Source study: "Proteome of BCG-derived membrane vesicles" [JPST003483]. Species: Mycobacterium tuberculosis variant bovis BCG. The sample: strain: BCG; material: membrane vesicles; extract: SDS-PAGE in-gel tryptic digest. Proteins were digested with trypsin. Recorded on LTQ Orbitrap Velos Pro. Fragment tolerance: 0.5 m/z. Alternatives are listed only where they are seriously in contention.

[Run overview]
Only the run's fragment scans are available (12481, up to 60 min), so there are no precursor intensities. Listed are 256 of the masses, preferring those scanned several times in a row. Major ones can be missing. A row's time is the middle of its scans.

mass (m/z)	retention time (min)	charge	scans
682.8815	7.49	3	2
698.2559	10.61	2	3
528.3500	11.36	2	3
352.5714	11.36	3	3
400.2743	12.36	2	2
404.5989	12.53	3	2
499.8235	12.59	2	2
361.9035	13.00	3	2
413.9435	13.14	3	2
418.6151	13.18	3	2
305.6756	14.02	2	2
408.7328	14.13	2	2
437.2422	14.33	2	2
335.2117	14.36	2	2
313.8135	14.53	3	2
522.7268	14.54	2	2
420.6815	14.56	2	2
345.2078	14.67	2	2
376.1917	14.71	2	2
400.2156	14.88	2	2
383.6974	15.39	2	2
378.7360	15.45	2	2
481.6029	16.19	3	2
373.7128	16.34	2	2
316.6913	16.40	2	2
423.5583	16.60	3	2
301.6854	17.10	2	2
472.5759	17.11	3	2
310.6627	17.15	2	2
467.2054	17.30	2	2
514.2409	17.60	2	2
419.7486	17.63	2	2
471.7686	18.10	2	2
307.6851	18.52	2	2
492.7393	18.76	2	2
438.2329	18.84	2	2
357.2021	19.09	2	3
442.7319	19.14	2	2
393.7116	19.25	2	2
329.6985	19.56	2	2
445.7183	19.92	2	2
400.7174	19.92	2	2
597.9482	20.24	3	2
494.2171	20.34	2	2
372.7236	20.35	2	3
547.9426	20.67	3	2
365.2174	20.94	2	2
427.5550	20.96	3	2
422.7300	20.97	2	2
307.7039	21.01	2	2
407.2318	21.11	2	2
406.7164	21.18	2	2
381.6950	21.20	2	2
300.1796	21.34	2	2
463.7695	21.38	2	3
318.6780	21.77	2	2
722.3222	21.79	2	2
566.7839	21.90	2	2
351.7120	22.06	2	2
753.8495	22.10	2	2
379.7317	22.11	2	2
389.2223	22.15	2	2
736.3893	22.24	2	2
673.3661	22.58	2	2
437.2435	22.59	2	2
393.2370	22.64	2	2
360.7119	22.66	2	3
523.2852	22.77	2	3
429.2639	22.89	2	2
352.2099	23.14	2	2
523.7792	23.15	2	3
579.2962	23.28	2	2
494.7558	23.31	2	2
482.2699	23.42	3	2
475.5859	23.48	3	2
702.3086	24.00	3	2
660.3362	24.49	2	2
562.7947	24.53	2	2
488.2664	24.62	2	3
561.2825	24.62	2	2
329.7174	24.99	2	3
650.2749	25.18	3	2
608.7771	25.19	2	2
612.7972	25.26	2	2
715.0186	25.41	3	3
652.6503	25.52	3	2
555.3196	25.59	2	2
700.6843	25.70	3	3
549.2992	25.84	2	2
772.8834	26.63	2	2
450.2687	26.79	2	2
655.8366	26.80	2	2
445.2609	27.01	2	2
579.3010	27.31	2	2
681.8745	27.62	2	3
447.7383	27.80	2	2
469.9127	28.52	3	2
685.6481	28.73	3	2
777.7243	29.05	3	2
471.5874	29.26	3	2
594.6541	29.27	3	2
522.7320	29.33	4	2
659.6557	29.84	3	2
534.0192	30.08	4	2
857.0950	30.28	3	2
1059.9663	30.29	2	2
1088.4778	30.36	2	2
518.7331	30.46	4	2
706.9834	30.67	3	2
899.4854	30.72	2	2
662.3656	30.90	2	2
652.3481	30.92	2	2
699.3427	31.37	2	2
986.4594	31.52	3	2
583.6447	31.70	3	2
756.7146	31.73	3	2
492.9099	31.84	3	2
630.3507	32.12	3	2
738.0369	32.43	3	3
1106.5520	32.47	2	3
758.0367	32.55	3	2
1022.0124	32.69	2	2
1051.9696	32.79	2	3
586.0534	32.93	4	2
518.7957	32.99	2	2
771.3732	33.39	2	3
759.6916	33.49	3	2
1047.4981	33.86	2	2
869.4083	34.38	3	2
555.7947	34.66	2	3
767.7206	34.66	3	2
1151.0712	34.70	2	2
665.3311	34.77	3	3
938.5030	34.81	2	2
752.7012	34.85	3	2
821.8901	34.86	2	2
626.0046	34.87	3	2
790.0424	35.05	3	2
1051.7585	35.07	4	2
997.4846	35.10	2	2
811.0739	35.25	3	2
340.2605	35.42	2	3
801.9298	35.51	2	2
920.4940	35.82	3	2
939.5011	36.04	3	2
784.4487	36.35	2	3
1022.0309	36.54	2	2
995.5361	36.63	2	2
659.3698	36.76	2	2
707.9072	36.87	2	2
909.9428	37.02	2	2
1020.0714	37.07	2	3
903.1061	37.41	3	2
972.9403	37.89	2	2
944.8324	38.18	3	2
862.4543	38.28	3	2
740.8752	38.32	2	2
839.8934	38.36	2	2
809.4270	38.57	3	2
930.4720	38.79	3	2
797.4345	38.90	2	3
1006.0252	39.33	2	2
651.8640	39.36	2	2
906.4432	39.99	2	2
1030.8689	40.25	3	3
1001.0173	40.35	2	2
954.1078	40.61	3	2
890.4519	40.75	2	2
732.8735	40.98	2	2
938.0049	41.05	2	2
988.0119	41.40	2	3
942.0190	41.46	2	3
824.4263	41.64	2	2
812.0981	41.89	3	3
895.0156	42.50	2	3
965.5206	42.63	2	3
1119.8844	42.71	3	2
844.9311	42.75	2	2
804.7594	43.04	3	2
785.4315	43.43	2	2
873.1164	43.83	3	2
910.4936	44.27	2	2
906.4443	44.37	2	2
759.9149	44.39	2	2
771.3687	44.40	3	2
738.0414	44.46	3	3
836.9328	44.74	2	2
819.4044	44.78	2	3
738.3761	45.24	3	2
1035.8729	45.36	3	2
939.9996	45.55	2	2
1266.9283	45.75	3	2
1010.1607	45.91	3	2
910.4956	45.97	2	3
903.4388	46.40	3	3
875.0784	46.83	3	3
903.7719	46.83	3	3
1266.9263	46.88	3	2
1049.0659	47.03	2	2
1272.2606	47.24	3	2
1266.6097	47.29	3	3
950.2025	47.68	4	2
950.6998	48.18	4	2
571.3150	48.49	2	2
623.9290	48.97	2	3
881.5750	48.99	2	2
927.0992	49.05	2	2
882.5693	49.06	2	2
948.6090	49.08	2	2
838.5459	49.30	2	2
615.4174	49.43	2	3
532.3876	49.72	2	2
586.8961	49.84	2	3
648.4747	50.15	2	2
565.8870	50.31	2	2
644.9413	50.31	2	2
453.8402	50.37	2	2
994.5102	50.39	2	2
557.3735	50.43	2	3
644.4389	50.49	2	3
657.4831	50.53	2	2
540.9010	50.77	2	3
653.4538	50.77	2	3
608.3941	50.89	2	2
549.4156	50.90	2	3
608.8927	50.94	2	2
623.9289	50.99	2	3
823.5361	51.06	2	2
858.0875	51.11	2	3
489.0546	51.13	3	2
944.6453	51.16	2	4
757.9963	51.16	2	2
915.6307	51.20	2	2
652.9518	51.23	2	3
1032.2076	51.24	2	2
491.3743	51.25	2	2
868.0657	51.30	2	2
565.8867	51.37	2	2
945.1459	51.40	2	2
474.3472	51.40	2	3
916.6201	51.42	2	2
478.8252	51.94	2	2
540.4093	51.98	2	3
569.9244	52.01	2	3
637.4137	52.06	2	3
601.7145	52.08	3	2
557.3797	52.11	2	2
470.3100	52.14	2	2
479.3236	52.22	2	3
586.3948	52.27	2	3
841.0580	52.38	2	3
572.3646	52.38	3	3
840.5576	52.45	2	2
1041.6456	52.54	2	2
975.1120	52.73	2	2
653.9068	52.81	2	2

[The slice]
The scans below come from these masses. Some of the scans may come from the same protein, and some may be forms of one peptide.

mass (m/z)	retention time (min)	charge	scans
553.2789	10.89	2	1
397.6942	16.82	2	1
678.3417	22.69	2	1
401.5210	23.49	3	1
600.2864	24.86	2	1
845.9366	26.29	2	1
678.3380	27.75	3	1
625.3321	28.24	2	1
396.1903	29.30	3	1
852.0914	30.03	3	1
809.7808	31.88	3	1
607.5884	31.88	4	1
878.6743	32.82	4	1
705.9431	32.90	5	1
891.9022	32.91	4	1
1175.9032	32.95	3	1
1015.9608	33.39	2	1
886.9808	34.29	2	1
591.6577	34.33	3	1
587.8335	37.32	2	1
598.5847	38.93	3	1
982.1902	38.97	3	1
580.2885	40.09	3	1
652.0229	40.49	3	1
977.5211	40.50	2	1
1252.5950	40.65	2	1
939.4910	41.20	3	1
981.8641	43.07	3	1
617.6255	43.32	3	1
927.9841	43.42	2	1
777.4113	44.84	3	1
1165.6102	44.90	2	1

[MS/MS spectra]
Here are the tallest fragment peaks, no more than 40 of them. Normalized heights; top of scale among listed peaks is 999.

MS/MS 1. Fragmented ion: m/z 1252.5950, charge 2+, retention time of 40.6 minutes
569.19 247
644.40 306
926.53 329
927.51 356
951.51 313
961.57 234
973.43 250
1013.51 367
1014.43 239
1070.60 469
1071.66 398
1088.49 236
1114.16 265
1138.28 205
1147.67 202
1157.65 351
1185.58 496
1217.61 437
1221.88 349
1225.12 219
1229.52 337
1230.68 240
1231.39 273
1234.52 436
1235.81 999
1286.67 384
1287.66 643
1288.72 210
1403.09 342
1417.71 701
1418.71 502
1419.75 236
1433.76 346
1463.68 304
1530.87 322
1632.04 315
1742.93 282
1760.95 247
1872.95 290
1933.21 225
Suggested sequence: no peptide assigned

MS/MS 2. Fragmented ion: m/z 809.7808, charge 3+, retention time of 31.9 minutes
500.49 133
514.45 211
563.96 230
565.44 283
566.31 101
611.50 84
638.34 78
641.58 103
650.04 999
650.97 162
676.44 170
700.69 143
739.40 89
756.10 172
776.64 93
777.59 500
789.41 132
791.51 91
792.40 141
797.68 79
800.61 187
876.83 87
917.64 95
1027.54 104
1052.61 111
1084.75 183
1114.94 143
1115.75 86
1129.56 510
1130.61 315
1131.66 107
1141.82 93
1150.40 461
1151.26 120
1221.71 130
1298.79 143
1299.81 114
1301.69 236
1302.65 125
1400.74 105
Suggested sequence: KAGYRPQLIVGDPDQISTEVLK
Certainty: 0.90
Source protein: Putative membrane-anchored protein (DSJ38_07235, A0A045IUC9)
Peak annotations:
  676.44 y6
  789.41 y7
  917.64 y8
  1129.56 y10
  565.44 y10 2+
  1301.69 y12
  1400.74 y13
  1114.94 y20 2+
  1150.40 y21 2+
  1027.54 b9
  514.45 b9 2+
  563.96 b10 2+
  1298.79 b12
  650.04 b12 2+
  756.10 b14 2+
  876.83 b16 2+
  1084.75 b20 2+
  1130.61 y10 13C
  1299.81 b12 13C
  1302.65 y12 13C

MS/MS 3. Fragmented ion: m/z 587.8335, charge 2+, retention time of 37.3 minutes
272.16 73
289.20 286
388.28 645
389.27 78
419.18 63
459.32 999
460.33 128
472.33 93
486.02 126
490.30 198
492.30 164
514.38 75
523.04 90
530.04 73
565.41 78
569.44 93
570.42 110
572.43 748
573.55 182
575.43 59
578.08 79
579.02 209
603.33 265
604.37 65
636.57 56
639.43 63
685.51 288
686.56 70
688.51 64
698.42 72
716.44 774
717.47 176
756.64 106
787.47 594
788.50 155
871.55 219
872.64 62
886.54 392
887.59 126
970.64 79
Suggested sequence: GFVDALLAVNR
Certainty: 0.99
Source protein: Long-chain-fatty-acid--CoA ligase FadD13 (lcfB_4, A0A045H276)
Peak annotations:
  289.20 y2
  388.28 y3
  459.32 y4
  572.43 y5
  685.51 y6
  756.64 y7
  871.55 y8
  970.64 y9
  486.02 y9 2+
  419.18 b4
  490.30 b5
  603.33 b6
  716.44 b7
  787.47 b8
  886.54 b9
  272.16 y2-NH3
  472.33 b5-H2O
  698.42 b7-H2O
  575.43 a6
  688.51 a7
  579.02 p-H2O 2+
  389.27 y3 13C
  460.33 y4 13C
  573.55 y5 13C
  604.37 b6 13C
  686.56 y6 13C
  717.47 b7 13C
  788.50 b8 13C
  872.64 y8 13C
  887.59 b9 13C

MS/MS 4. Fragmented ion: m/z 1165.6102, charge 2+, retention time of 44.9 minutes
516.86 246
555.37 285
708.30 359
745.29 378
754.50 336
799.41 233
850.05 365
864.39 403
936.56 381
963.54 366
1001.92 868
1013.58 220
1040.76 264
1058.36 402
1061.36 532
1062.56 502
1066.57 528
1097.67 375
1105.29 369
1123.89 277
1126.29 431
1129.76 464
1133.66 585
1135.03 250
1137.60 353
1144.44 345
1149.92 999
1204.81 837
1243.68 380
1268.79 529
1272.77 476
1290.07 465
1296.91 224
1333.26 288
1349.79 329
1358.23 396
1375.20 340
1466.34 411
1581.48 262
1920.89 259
Suggested sequence: ITADALVEAEIAAVVNASSSVSGR
Certainty: 0.90
Source protein: Putative membrane-anchored protein (DSJ38_07235, A0A045IUC9)
Peak annotations:
  864.39 y9
  963.54 y10
  1133.66 y12
  1204.81 y13
  1013.58 b10
  1268.79 b13
  1349.79 b14-H2O

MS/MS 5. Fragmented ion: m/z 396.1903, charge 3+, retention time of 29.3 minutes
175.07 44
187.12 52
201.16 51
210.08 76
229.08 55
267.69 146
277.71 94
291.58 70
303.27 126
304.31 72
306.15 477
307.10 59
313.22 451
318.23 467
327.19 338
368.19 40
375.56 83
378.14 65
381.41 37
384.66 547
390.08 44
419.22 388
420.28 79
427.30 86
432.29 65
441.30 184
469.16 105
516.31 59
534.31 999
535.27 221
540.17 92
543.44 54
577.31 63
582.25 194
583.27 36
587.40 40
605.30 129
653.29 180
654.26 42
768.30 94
Suggested sequence: TDHDIADLMR
Certainty: 0.99
Source protein: Putative membrane-anchored protein (DSJ38_07235, A0A045IUC9)
Peak annotations:
  175.07 y1
  306.15 y2
  419.22 y3
  210.08 y3 2+
  534.31 y4
  267.69 y4 2+
  605.30 y5
  303.27 y5 2+
  543.44 y9 2+
  469.16 b4
  582.25 b5
  291.58 b5 2+
  653.29 b6
  327.19 b6 2+
  768.30 b7
  384.66 b7 2+
  441.30 b8 2+
  516.31 y4-H2O
  375.56 b7-H2O 2+
  432.29 b8-H2O 2+
  318.23 b6-H2O 2+ or y8-H2O 3+
  420.28 y3 13C
  535.27 y4 13C
  583.27 b5 13C
  654.26 b6 13C

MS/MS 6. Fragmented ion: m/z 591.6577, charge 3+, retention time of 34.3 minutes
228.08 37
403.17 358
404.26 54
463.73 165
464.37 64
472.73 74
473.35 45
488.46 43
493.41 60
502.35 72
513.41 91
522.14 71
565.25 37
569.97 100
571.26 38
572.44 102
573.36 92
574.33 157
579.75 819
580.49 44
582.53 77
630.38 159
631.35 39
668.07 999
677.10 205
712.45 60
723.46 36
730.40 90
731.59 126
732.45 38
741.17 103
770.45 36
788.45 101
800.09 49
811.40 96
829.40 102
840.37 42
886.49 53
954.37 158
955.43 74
Suggested sequence: EYQPVLVGVGTGADVLR
Certainty: 0.99
Source protein: Putative membrane-anchored protein (DSJ38_07235, A0A045IUC9)
Peak annotations:
  502.35 y4
  573.36 y5
  630.38 y6
  788.45 y8
  472.73 y10 2+
  677.10 y14 2+
  741.17 y15 2+
  730.40 b6
  829.40 b7
  886.49 b8
  493.41 b9 2+
  572.44 b11 2+
  800.09 b16 2+
  770.45 y8-H2O
  463.73 y10-H2O 2+
  569.97 y12-H2O 2+
  668.07 y14-H2O 2+
  403.17 b3-H2O
  712.45 b6-H2O
  811.40 b7-H2O
  631.35 y6 13C

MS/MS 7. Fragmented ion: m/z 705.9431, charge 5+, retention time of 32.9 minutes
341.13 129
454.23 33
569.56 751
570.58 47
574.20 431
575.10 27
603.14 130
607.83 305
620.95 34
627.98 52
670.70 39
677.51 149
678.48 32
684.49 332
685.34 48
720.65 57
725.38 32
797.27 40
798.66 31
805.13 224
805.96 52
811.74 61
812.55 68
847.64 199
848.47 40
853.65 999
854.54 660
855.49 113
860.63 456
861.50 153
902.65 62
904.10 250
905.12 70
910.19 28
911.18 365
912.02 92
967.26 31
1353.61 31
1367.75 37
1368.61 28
Suggested sequence: not identified

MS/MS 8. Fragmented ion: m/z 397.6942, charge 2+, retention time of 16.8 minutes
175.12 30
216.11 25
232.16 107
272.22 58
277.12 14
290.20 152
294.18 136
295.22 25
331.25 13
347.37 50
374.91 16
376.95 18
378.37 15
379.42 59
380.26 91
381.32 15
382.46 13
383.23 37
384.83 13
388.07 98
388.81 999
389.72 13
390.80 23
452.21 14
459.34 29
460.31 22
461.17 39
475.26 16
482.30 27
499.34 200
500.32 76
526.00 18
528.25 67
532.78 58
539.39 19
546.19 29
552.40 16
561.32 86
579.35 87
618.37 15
Suggested sequence: QSPSYGR
Certainty: 0.60
Alternative assignments: another sequence or form (0.40)
Source protein: Hornerin (HRNR, Q86YZ3, Homo sapiens), a common contaminant, if the peptide is right
Peak annotations:
  175.12 y1
  232.16 y2
  482.30 y4
  579.35 y5
  290.20 y5 2+
  216.11 b2
  561.32 y5-H2O
  383.23 b4-NH3
  546.19 b5-NH3
  388.81 p-H2O 2+

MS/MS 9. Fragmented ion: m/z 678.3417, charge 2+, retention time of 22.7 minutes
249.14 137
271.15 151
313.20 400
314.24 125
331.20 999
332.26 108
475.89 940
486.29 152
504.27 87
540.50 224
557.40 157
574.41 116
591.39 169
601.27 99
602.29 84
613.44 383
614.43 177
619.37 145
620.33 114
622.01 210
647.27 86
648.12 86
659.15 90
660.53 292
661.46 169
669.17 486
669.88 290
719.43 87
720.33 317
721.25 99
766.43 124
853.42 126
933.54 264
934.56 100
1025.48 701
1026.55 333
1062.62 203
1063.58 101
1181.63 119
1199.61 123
Suggested sequence: LYEGGVYAGDRR
Certainty: 0.99
Source protein: Putative membrane-anchored protein (DSJ38_07235, A0A045IUC9)
Peak annotations:
  331.20 y2
  574.41 y5
  475.89 y9 2+
  540.50 y10 2+
  622.01 y11 2+
  619.37 b6
  853.42 b8
  1025.48 b10
  1181.63 b11
  313.20 y2-H2O
  486.29 y4-NH3
  719.43 y6-H2O
  720.33 y6-NH3
  933.54 y9-NH3
  601.27 b6-H2O
  249.14 a2
  591.39 b11 2+ or a6
  669.17 p-H2O 2+
  721.25 y6-NH3 13C
  934.56 y9-NH3 13C
  1026.55 b10 13C

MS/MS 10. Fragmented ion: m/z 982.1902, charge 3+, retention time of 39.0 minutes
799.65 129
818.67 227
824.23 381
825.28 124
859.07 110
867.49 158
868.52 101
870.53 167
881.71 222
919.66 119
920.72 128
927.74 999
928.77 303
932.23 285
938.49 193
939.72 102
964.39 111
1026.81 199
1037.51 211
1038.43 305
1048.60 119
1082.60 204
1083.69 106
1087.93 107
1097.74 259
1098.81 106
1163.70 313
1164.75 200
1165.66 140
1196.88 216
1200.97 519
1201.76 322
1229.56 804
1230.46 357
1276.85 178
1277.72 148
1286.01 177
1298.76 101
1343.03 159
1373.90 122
Suggested sequence: YPNLGPEVLVTN[+0.9840]GVTLIDETGPEIFKK
Certainty: 0.90
Source protein: Putative membrane-anchored protein (DSJ38_07235, A0A045IUC9)
Peak annotations:
  818.67 y7
  919.66 y8
  1048.60 y9
  1163.70 y10
  1276.85 y11
  824.23 y15 2+
  881.71 y16 2+
  932.23 y17 2+
  1038.43 y19 2+
  1087.93 y20 2+
  1200.97 y22 2+
  1229.56 y23 2+
  1286.01 y24 2+
  1343.03 y25 2+
  870.53 b8
  1082.60 b10
  1298.76 b12
  1196.88 b23-H2O 2+
  1083.69 b10 13C
  1164.75 y10 13C
  1277.72 y11 13C

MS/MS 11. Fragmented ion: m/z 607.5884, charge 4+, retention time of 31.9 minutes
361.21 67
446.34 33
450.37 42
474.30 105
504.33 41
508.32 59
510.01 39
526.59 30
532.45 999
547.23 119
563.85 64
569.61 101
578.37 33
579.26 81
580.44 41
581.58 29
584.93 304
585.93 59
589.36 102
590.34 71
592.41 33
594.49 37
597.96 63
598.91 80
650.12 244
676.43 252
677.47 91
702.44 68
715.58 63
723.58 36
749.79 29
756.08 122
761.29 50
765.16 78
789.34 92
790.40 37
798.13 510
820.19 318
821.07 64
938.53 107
Same neutral mass as scan 2, in a different charge state and at about the same time. Recurring here: that scan's b12 2+, b14 2+, y6 and y7.
Suggested sequence: KAGYRPQLIVGDPDQISTEVLK
Certainty: 0.90
Source protein: Putative membrane-anchored protein (DSJ38_07235, A0A045IUC9)
Peak annotations:
  589.36 y5
  676.43 y6
  789.34 y7
  592.41 b11 2+
  650.12 b12 2+
  756.08 b14 2+
  820.19 b15 2+
  547.23 b15 3+
  584.93 b16 3+
  677.47 y6 13C
  790.40 y7 13C

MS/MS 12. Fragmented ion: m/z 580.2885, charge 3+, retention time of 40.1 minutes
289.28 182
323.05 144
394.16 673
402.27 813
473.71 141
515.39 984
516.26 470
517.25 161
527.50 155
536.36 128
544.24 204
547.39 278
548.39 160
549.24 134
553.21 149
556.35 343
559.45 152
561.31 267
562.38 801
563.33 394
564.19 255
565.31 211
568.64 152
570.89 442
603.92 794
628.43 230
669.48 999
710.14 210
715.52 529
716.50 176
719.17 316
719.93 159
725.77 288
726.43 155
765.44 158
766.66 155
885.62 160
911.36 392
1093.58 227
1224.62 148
Suggested sequence: no reliable match

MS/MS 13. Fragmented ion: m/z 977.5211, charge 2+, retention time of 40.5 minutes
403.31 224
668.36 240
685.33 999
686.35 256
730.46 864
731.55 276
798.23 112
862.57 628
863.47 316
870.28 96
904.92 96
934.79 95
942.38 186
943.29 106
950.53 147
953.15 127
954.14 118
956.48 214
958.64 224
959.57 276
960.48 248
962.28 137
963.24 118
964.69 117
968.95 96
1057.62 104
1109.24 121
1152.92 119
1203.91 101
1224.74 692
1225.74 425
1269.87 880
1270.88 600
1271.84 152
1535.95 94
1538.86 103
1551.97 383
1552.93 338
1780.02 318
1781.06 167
Suggested sequence: RVC[+57.0215]PGDIVVLDVLDLDR
Certainty: 0.99
Source protein: Putative membrane-anchored protein (DSJ38_07235, A0A045IUC9)
Peak annotations:
  403.31 y3
  730.46 y6
  958.64 y8
  1057.62 y9
  1269.87 y11
  1538.86 y14
  685.33 b6
  1224.74 b11
  1551.97 b14
  1780.02 b16
  668.36 b6-NH3
  686.35 b6 13C
  731.55 y6 13C
  1225.74 b11 13C
  1270.88 y11 13C
  1552.93 b14 13C
  1781.06 b16 13C

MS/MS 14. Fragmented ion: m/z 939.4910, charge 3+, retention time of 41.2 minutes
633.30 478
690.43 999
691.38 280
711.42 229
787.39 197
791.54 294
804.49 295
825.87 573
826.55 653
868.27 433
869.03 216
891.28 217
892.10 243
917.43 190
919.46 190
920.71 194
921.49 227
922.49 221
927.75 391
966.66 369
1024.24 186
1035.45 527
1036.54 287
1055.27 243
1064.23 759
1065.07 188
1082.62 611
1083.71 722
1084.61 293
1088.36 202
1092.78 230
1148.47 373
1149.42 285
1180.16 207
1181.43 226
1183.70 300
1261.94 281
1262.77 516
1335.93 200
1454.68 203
Against scan 10, the neutral mass is about 128.10 Da lighter. Recurring here: that scan's b10. Moved by the same mass: scan 10's y7 to 690.43 (y6 here), y8 to 791.54 (y7 here), y9 to 920.71 (y8 here), y10 to 1035.45 (y9 here), y11 to 1148.47 (y10 here).
Suggested sequence: YPNLGPEVLVTN[+0.9840]GVTLIDETGPEIFK
Certainty: 0.80
Alternative assignments: another sequence or form (0.20)
Source protein: Putative membrane-anchored protein (DSJ38_07235, A0A045IUC9), if the peptide is right
Peak annotations:
  633.30 y5
  690.43 y6
  791.54 y7
  920.71 y8
  1035.45 y9
  1148.47 y10
  868.27 y16 2+
  917.43 y17 2+
  1088.36 y20 2+
  1082.62 b10
  1183.70 b11
  1454.68 b14
  1064.23 b20 2+
  1092.78 b21 2+
  1335.93 b25 2+
  1055.27 b20-H2O 2+
  1083.71 b21-H2O 2+
  1261.94 y11 or b24 2+
  691.38 y6 13C
  1036.54 y9 13C
  1149.42 y10 13C

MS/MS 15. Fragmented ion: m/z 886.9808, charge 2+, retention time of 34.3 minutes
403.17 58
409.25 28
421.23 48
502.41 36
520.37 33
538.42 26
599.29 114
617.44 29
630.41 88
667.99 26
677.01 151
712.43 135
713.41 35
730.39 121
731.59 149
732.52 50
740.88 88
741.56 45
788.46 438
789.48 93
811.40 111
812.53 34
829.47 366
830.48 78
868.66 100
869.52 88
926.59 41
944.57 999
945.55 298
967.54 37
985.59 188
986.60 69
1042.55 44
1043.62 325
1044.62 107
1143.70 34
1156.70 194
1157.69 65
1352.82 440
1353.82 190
The same neutral mass as scan 6, in a different charge state and at about the same time. Shared peaks include scan 6's b6, b7, y4, y6, y8, y14 2+ and y15 2+.
Suggested sequence: EYQPVLVGVGTGADVLR
Certainty: 0.99
Source protein: Putative membrane-anchored protein (DSJ38_07235, A0A045IUC9)
Peak annotations:
  502.41 y4
  630.41 y6
  731.59 y7
  788.46 y8
  944.57 y10
  1043.62 y11
  1156.70 y12
  1352.82 y14
  677.01 y14 2+
  740.88 y15 2+
  421.23 b3
  617.44 b5
  730.39 b6
  829.47 b7
  985.59 b9
  1042.55 b10
  1143.70 b11
  926.59 y10-H2O
  667.99 y14-H2O 2+
  403.17 b3-H2O
  599.29 b5-H2O
  712.43 b6-H2O
  811.40 b7-H2O
  967.54 b9-H2O
  732.52 y7 13C
  789.48 y8 13C
  830.48 b7 13C
  945.55 y10 13C
  986.60 b9 13C
  1044.62 y11 13C
  1157.69 y12 13C
  1353.82 y14 13C

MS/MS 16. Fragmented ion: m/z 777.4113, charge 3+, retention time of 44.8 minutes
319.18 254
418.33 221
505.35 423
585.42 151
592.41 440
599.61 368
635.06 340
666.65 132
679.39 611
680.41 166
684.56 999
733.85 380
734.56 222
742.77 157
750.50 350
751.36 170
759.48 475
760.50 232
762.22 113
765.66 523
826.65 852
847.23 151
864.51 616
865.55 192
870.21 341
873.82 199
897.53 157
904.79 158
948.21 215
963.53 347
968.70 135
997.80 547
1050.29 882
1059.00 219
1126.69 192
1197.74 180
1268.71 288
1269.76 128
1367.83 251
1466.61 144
Same neutral mass as scan 4, in a different charge state and at about the same time. Shared peaks include that scan's b13, y9 and y10.
Suggested sequence: ITADALVEAEIAAVVNASSSVSGR
Certainty: 0.99
Source protein: Putative membrane-anchored protein (DSJ38_07235, A0A045IUC9)
Peak annotations:
  319.18 y3
  418.33 y4
  505.35 y5
  592.41 y6
  679.39 y7
  750.50 y8
  864.51 y9
  963.53 y10
  759.48 y16 2+
  873.82 y18 2+
  1059.00 y22 2+
  585.42 b6
  1126.69 b11
  1197.74 b12
  599.61 b12 2+
  1268.71 b13
  635.06 b13 2+
  1367.83 b14
  733.85 b15 2+
  826.65 b17 2+
  870.21 b18 2+
  1050.29 b22 2+
  904.79 b19-H2O 2+
  948.21 b20-H2O 2+
  997.80 b21-H2O 2+
  684.56 b14 2+ or b7
  680.41 y7 13C
  751.36 y8 13C
  865.55 y9 13C
  1269.76 b13 13C

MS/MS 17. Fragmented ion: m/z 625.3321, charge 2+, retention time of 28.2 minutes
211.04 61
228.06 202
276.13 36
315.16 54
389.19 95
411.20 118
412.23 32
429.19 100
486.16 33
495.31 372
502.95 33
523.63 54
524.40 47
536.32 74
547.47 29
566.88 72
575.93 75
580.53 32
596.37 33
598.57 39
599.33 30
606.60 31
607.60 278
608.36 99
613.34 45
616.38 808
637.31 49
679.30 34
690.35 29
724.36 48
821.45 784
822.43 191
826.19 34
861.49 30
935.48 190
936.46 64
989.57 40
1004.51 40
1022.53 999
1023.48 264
Suggested sequence: VQSNPSTFLTR
Certainty: 0.99
Source protein: Putative membrane-anchored protein (DSJ38_07235, A0A045IUC9)
Peak annotations:
  276.13 y2
  389.19 y3
  536.32 y4
  637.31 y5
  724.36 y6
  821.45 y7
  935.48 y8
  1022.53 y9
  575.93 y10 2+
  228.06 b2
  315.16 b3
  429.19 b4
  613.34 b6
  861.49 b8
  1004.51 y9-H2O
  211.04 b2-NH3
  411.20 b4-H2O
  596.37 b6-NH3
  616.38 p-H2O 2+
  822.43 y7 13C
  936.46 y8 13C
  1023.48 y9 13C

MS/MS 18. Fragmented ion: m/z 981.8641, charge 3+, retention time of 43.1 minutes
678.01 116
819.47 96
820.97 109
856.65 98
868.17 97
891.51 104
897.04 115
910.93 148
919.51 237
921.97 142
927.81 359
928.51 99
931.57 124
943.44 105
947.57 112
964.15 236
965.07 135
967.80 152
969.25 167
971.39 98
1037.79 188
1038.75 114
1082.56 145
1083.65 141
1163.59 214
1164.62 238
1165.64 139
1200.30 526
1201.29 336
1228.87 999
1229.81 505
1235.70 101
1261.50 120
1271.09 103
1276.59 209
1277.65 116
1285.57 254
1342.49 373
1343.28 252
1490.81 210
Against scan 10, this peptide measures about 0.98 Da lighter. Recurring here: that scan's b10, y8, y10, y11 and y24 2+.
Suggested sequence: YPNLGPEVLVTNGVTLIDETGPEIFKK
Certainty: 0.90
Source protein: Putative membrane-anchored protein (DSJ38_07235, A0A045IUC9)
Peak annotations:
  919.51 y8
  1163.59 y10
  1276.59 y11
  1490.81 y13
  931.57 y17 2+
  1037.79 y19 2+
  1200.30 y22 2+
  1228.87 y23 2+
  819.47 y23 3+
  1285.57 y24 2+
  1342.49 y25 2+
  927.81 y26 3+
  1082.56 b10
  678.01 b13 2+
  1261.50 b24 2+
  1277.65 y11 13C

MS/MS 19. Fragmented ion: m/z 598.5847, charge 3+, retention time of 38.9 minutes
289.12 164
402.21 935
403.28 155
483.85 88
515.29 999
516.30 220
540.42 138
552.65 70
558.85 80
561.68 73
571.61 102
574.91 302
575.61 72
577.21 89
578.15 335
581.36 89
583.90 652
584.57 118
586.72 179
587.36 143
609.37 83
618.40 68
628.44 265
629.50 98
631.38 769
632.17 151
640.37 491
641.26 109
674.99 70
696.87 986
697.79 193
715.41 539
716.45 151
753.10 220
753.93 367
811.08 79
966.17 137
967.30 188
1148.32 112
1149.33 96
Suggested sequence: no confident match

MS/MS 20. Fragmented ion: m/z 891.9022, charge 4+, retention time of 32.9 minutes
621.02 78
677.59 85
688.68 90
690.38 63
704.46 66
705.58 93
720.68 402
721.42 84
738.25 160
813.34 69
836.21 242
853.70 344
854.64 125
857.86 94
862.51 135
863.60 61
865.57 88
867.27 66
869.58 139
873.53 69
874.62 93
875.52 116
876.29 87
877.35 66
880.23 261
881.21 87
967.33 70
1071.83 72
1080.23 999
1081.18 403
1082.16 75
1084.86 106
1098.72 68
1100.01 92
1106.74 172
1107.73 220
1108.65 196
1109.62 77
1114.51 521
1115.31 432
Suggested sequence: no peptide assigned

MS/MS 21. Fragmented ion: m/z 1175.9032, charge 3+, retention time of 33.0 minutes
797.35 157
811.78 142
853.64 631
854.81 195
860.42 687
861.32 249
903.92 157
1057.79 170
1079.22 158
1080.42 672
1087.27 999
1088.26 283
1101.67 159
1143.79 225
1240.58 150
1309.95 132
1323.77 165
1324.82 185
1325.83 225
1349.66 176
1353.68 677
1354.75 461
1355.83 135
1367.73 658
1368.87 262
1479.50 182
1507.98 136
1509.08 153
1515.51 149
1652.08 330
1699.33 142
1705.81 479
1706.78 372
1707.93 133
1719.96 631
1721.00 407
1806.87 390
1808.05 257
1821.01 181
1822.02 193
Suggested sequence: SHC[+57.0215]IAEVEKDAIPENLPPLTADFAEDKDVC[+71.0371]K
Certainty: 0.30
Alternative assignments: another sequence or form (0.70)
Source protein: Albumin (ALB, P02769, Bos taurus), a common contaminant, if the peptide is right
Peak annotations:
  860.42 y15 2+
  1087.27 y19 2+
  1479.50 y26 2+
  1101.67 y29 3+
  797.35 b7
  1353.68 b12
  1806.87 b16
  903.92 b16 2+
  1057.79 b19 2+
  1143.79 y20 2+ or b21 2+
  1240.58 y10 or b11
  1719.96 y30 2+ or y15
  1354.75 b12 13C
  1808.05 b16 13C

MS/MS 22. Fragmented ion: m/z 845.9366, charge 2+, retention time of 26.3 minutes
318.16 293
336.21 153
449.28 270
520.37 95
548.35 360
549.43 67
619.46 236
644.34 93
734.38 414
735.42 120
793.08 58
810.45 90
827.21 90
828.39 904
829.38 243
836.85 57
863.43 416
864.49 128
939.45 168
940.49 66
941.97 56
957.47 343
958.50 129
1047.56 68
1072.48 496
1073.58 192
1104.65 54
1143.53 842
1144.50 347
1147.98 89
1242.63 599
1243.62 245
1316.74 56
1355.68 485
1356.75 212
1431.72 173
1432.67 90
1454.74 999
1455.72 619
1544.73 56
Suggested sequence: HVVIVADEPSGPDDLK
Certainty: 0.99
Source protein: Putative membrane-anchored protein (DSJ38_07235, A0A045IUC9)
Peak annotations:
  644.34 y6
  828.39 y8
  957.47 y9
  1072.48 y10
  1143.53 y11
  1242.63 y12
  1355.68 y13
  1454.74 y14
  336.21 b3
  449.28 b4
  548.35 b5
  619.46 b6
  734.38 b7
  863.43 b8
  1047.56 b10
  1104.65 b11
  1316.74 b13
  1431.72 b14
  1544.73 b15
  810.45 y8-H2O
  939.45 y9-H2O
  318.16 b3-H2O
  520.37 a5
  836.85 p-H2O 2+
  549.43 b5 13C
  735.42 b7 13C
  829.38 y8 13C
  864.49 b8 13C
  958.50 y9 13C
  1073.58 y10 13C
  1144.50 y11 13C
  1243.62 y12 13C
  1356.75 y13 13C
  1432.67 b14 13C
  1455.72 y14 13C

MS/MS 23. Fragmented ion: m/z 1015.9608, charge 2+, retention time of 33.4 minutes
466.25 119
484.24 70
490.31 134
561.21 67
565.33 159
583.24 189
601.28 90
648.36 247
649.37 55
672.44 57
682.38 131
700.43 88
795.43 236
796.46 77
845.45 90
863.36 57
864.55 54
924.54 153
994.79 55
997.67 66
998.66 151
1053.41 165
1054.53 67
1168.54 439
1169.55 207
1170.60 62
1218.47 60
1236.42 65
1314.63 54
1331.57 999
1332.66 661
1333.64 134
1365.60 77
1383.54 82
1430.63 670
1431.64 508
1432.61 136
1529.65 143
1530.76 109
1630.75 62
Suggested sequence: EGVDTVVYDEEFSATVDR
Certainty: 0.99
Source protein: Long-chain-fatty-acid--CoA ligase FadD13 (lcfB_4, A0A045H276)
Peak annotations:
  490.31 y4
  561.21 y5
  648.36 y6
  795.43 y7
  924.54 y8
  1053.41 y9
  1168.54 y10
  1331.57 y11
  1430.63 y12
  1529.65 y13
  1630.75 y14
  601.28 b6
  700.43 b7
  863.36 b8
  1236.42 b11
  1383.54 b12
  1314.63 y11-NH3
  484.24 b5-H2O
  583.24 b6-H2O
  682.38 b7-H2O
  845.45 b8-H2O
  1218.47 b11-H2O
  1365.60 b12-H2O
  672.44 a7
  649.37 y6 13C
  796.46 y7 13C
  1054.53 y9 13C
  1169.55 y10 13C
  1332.66 y11 13C
  1431.64 y12 13C
  1530.76 y13 13C

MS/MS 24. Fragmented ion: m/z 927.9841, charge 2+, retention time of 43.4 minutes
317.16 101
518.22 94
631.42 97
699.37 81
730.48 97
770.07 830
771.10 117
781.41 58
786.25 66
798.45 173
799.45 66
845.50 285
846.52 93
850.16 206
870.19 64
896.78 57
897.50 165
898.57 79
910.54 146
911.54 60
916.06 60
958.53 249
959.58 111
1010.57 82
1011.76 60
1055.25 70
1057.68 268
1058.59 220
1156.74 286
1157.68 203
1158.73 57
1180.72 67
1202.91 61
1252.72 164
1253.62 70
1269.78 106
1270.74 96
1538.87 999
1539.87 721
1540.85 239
Relative to scan 13, this peptide measures about 99.07 Da lighter. The peaks in common include scan 13's y6, y8, y9, y11 and y14.
Suggested sequence: [+57.0215]-VC[+57.0215]PGDIVVLDVLDLDR
Certainty: 0.85
Alternative assignments: another sequence or form (0.15)
Source protein: Putative membrane-anchored protein (DSJ38_07235, A0A045IUC9)
Peak annotations:
  518.22 y4
  631.42 y5
  730.48 y6
  845.50 y7
  958.53 y8
  1057.68 y9
  1156.74 y10
  1269.78 y11
  1538.87 y14
  770.07 y14 2+
  850.16 y15 2+
  317.16 b2
  699.37 b6
  798.45 b7
  897.50 b8
  1010.57 b9
  1252.72 y11-NH3
  781.41 b7-NH3
  799.45 b7 13C
  846.52 y7 13C
  898.57 b8 13C
  959.58 y8 13C
  1011.76 b9 13C
  1058.59 y9 13C
  1157.68 y10 13C
  1253.62 y11-NH3 13C
  1270.74 y11 13C
  1539.87 y14 13C

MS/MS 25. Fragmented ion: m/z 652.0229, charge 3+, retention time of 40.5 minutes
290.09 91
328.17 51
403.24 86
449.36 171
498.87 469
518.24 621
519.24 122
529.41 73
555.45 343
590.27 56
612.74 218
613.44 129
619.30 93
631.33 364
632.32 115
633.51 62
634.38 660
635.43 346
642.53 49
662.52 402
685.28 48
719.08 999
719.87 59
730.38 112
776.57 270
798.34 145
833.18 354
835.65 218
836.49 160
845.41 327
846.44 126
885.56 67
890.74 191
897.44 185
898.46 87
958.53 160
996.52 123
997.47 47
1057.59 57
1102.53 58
Same neutral mass as scan 13, in a different charge state and at about the same time. Shared peaks include that scan's b6, y3, y6, y8 and y9.
Suggested sequence: RVC[+57.0215]PGDIVVLDVLDLDR
Certainty: 0.99
Source protein: Putative membrane-anchored protein (DSJ38_07235, A0A045IUC9)
Peak annotations:
  290.09 y2
  403.24 y3
  518.24 y4
  631.33 y5
  730.38 y6
  845.41 y7
  958.53 y8
  1057.59 y9
  529.41 y9 2+
  685.28 b6
  798.34 b7
  897.44 b8
  449.36 b8 2+
  996.52 b9
  498.87 b9 2+
  555.45 b10 2+
  612.74 b11 2+
  662.52 b12 2+
  719.08 b13 2+
  776.57 b14 2+
  833.18 b15 2+
  890.74 b16 2+ or y16-H2O 2+
  519.24 y4 13C
  632.32 y5 13C
  846.44 y7 13C
  898.46 b8 13C
  997.47 b9 13C

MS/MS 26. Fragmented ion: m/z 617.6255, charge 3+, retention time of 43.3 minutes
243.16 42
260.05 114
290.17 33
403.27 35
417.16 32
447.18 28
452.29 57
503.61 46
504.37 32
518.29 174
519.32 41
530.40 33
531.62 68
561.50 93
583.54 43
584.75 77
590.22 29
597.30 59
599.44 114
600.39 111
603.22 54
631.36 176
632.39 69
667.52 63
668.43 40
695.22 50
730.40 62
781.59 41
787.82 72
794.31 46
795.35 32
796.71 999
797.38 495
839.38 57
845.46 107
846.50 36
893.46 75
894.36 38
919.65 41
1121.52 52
Compared with scan 24, this peptide measures about 4.10 Da lighter. The peaks in common include that scan's y4, y5, y6 and y7. Shifted by that mass: scan 24's b6 to 695.22, b7 to 794.31, b8 to 893.46.
Suggested sequence: VC[+57.0215]PGDIVVLDVLDLDR with an iron(III) ion in place of three protons (+52.911 Da); the site is not settled
Certainty: 0.90
Source protein: Putative membrane-anchored protein (DSJ38_07235, A0A045IUC9)
Peak annotations:
  290.17 y2
  403.27 y3
  518.29 y4
  631.36 y5
  730.40 y6
  845.46 y7
  796.71 y14 2+
  260.05 b2
  695.22 b6
  794.31 b7
  893.46 b8
  447.18 b8 2+
  1121.52 b10
  561.50 b10 2+
  667.52 b12 2+
  781.59 b14 2+
  519.32 y4 13C
  632.39 y5 13C
  846.50 y7 13C
  894.36 b8 13C

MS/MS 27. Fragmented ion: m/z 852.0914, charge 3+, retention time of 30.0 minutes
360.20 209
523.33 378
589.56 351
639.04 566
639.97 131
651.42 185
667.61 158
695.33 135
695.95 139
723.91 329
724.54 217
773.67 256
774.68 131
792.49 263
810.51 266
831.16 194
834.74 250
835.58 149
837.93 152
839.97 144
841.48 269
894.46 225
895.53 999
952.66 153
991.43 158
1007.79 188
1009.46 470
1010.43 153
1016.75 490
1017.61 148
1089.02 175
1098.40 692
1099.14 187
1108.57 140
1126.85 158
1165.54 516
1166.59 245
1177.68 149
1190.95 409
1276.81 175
Suggested sequence: TLATHPDVAEAAVIGVDDQQYGQR
Certainty: 0.99
Source protein: Long-chain-fatty-acid--CoA ligase FadD13 (lcfB_4, A0A045H276)
Peak annotations:
  360.20 y3
  523.33 y4
  651.42 y5
  894.46 y7
  1009.46 y8
  1108.57 y9
  1165.54 y10
  1177.68 b12
  589.56 b12 2+
  1276.81 b13
  639.04 b13 2+
  695.33 b14 2+
  723.91 b15 2+
  773.67 b16 2+
  831.16 b17 2+
  952.66 b19 2+
  1016.75 b20 2+
  1098.40 b21 2+
  1126.85 b22 2+
  1190.95 b23 2+
  991.43 y8-H2O
  1007.79 b20-H2O 2+ or y19-NH3 2+
  1010.43 y8 13C
  1166.59 y10 13C

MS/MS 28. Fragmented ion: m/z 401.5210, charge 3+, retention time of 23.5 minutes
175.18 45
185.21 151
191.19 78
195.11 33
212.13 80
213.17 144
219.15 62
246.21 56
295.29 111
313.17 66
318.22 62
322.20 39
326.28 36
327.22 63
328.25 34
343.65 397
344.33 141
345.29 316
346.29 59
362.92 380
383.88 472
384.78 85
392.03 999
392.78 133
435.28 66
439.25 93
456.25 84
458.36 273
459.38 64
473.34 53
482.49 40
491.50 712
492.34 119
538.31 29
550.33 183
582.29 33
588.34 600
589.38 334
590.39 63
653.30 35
Compared with scan 5, the neutral mass is about 15.99 Da heavier. The peaks in common include scan 5's b5, b6, b6 2+ and y1. Moved by the same mass: that scan's y2 to 322.20, y3 to 435.28, y4 to 550.33.
Suggested sequence: TDHDIADLM[+15.9949]R
Certainty: 0.90
Source protein: Putative membrane-anchored protein (DSJ38_07235, A0A045IUC9)
Peak annotations:
  175.18 y1
  322.20 y2
  435.28 y3
  550.33 y4
  582.29 b5
  653.30 b6
  327.22 b6 2+
  326.28 a3

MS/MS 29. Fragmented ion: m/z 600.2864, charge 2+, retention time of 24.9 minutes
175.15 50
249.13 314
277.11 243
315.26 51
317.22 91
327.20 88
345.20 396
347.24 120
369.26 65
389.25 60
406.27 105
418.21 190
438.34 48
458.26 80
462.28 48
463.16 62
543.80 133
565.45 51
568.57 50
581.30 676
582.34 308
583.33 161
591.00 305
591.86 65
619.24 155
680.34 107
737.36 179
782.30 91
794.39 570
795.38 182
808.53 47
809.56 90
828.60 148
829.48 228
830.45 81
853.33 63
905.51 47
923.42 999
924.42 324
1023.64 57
Compared with scan 9, this peptide measures about 156.11 Da lighter. Recurring here: scan 9's b6 and b8. Shifted by that mass, divided by the ion's charge: that scan's y2 to 175.15 (y1 here), y5 to 418.21 (y4 here), y10 2+ to 462.28 (y9 2+ here), y11 2+ to 543.80 (y10 2+ here).
Suggested sequence: LYEGGVYAGDR
Certainty: 0.99
Source protein: Putative membrane-anchored protein (DSJ38_07235, A0A045IUC9)
Peak annotations:
  175.15 y1
  347.24 y3
  418.21 y4
  581.30 y5
  680.34 y6
  737.36 y7
  369.26 y7 2+
  794.39 y8
  923.42 y9
  462.28 y9 2+
  543.80 y10 2+
  277.11 b2
  406.27 b3
  463.16 b4
  619.24 b6
  782.30 b7
  853.33 b8
  905.51 y9-H2O
  249.13 a2
  591.00 p-H2O 2+
  582.34 y5 13C
  795.38 y8 13C
  924.42 y9 13C

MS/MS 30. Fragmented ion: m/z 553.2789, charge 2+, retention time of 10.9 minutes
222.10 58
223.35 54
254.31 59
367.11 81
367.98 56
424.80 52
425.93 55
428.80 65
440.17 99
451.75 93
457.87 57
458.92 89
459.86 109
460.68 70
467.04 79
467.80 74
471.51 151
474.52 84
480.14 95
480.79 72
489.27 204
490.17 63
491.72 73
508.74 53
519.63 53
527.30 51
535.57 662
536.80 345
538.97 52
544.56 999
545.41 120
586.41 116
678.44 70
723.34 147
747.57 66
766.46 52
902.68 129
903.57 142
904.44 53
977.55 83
Suggested sequence: RPEHTGSHGK
Certainty: 0.99
Source protein: Long-chain-fatty-acid--CoA ligase FadD13 (lcfB_4, A0A045H276)
Peak annotations:
  586.41 y6
  723.34 y7
  254.31 b2
  678.44 b6
  902.68 b8
  451.75 b8 2+
  747.57 b7-H2O
  544.56 p-H2O 2+

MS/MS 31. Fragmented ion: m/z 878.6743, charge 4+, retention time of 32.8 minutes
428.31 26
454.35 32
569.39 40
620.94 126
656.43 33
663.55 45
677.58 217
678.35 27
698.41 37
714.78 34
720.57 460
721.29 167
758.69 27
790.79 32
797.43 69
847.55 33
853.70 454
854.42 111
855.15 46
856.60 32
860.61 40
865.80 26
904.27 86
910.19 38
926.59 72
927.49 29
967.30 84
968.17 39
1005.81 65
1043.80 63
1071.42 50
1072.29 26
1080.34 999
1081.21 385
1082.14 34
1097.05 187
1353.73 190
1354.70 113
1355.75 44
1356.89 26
Suggested sequence: SHC[+57.0215]IAEVEKDAIPENLPPLTADFAEDKDVC[+57.0215]K
Certainty: 0.90
Source protein: Albumin (ALB, P02769, Bos taurus), a common contaminant
Peak annotations:
  853.70 y15 2+
  910.19 y16 2+
  967.30 y17 2+
  1080.34 y19 2+
  720.57 y19 3+
  1005.81 y27 3+
  569.39 b5
  698.41 b6
  797.43 b7
  926.59 b8
  620.94 b11 2+
  1353.73 b12
  677.58 b12 2+
  847.55 b15 2+
  904.27 b16 2+
  927.49 b8 13C
  1354.70 b12 13C

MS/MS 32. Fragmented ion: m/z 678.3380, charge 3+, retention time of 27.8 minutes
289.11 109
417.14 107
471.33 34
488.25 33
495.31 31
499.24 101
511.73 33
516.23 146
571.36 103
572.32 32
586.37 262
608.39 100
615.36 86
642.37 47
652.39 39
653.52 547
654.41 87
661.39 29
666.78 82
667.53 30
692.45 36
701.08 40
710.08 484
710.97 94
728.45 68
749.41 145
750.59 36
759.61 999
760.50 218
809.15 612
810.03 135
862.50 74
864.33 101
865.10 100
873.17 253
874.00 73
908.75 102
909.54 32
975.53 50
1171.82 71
Suggested sequence: C[+57.0215]GAQVVLPADADGHAPGLER
Certainty: 0.99
Source protein: Putative membrane-anchored protein (DSJ38_07235, A0A045IUC9)
Peak annotations:
  571.36 y5
  642.37 y6
  511.73 y10 2+
  653.52 y13 2+
  710.08 y14 2+
  759.61 y15 2+
  873.17 y17 2+
  908.75 y18 2+
  289.11 b3
  417.14 b4
  516.23 b5
  615.36 b6
  728.45 b7
  701.08 y14-H2O 2+
  499.24 b5-NH3
  488.25 a5
  809.15 y16 2+ or b17 2+
  572.32 y5 13C

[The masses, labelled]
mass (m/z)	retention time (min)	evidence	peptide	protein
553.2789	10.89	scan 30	RPEHTGSHGK	Long-chain-fatty-acid--CoA ligase FadD13 (A0A045H276)
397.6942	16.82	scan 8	QSPSYGR (uncertain)	HRNR of Homo sapiens, a contaminant, if the peptide is right
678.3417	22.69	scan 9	LYEGGVYAGDRR	Putative membrane-anchored protein (A0A045IUC9)
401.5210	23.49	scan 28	TDHDIADLM[+15.9949]R	Putative membrane-anchored protein (A0A045IUC9)
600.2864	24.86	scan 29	LYEGGVYAGDR	Putative membrane-anchored protein (A0A045IUC9)
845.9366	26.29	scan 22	HVVIVADEPSGPDDLK	Putative membrane-anchored protein (A0A045IUC9)
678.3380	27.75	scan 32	C[+57.0215]GAQVVLPADADGHAPGLER	Putative membrane-anchored protein (A0A045IUC9)
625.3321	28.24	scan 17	VQSNPSTFLTR	Putative membrane-anchored protein (A0A045IUC9)
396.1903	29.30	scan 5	TDHDIADLMR	Putative membrane-anchored protein (A0A045IUC9)
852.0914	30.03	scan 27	TLATHPDVAEAAVIGVDDQQYGQR	Long-chain-fatty-acid--CoA ligase FadD13 (A0A045H276)
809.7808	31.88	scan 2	KAGYRPQLIVGDPDQISTEVLK	Putative membrane-anchored protein (A0A045IUC9)
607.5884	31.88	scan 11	KAGYRPQLIVGDPDQISTEVLK	Putative membrane-anchored protein (A0A045IUC9)
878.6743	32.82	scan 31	SHC[+57.0215]IAEVEKDAIPENLPPLTADFAEDKDVC[+57.0215]K	ALB of Bos taurus, a contaminant
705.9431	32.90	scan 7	not assigned	-
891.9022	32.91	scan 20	not assigned	-
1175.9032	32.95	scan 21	SHC[+57.0215]IAEVEKDAIPENLPPLTADFAEDKDVC[+71.0371]K (only a guess)	ALB of Bos taurus, a contaminant, if the peptide is right
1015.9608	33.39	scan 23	EGVDTVVYDEEFSATVDR	Long-chain-fatty-acid--CoA ligase FadD13 (A0A045H276)
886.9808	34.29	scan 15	EYQPVLVGVGTGADVLR	Putative membrane-anchored protein (A0A045IUC9)
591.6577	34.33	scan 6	EYQPVLVGVGTGADVLR	Putative membrane-anchored protein (A0A045IUC9)
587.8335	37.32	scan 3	GFVDALLAVNR	Long-chain-fatty-acid--CoA ligase FadD13 (A0A045H276)
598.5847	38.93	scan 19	not assigned	-
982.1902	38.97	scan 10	YPNLGPEVLVTN[+0.9840]GVTLIDETGPEIFKK	Putative membrane-anchored protein (A0A045IUC9)
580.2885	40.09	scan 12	not assigned	-
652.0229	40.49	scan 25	RVC[+57.0215]PGDIVVLDVLDLDR	Putative membrane-anchored protein (A0A045IUC9)
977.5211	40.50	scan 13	RVC[+57.0215]PGDIVVLDVLDLDR	Putative membrane-anchored protein (A0A045IUC9)
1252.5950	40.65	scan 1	not assigned	-
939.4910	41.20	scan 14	YPNLGPEVLVTN[+0.9840]GVTLIDETGPEIFK (uncertain)	Putative membrane-anchored protein (A0A045IUC9), if the peptide is right
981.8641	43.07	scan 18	YPNLGPEVLVTNGVTLIDETGPEIFKK	Putative membrane-anchored protein (A0A045IUC9)
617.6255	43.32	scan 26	VC[+57.0215]PGDIVVLDVLDLDR with an iron(III) ion in place of three protons (+52.911 Da) (unlocalised)	Putative membrane-anchored protein (A0A045IUC9)
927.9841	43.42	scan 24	[+57.0215]-VC[+57.0215]PGDIVVLDVLDLDR	Putative membrane-anchored protein (A0A045IUC9)
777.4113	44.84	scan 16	ITADALVEAEIAAVVNASSSVSGR	Putative membrane-anchored protein (A0A045IUC9)
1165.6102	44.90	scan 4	ITADALVEAEIAAVVNASSSVSGR	Putative membrane-anchored protein (A0A045IUC9)

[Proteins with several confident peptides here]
- Scans 2, 4, 5, 6, 9, 10, 11, 13, 15, 16, 17, 18, 22, 24, 25, 26, 28, 29 and 32: 12 peptides of Putative membrane-anchored protein (DSJ38_07235, A0A045IUC9). These scans cover residues 32-99, 108-119, 127-136, 181-196, 204-262 and 313-323 of its 393 residues. Scan 14 may belong here too.
- Scans 3, 23, 27 and 30: 4 peptides of Long-chain-fatty-acid--CoA ligase FadD13 (lcfB_4, A0A045H276). These scans cover residues 101-111, 135-152, 186-195 and 452-475 of its 535 residues.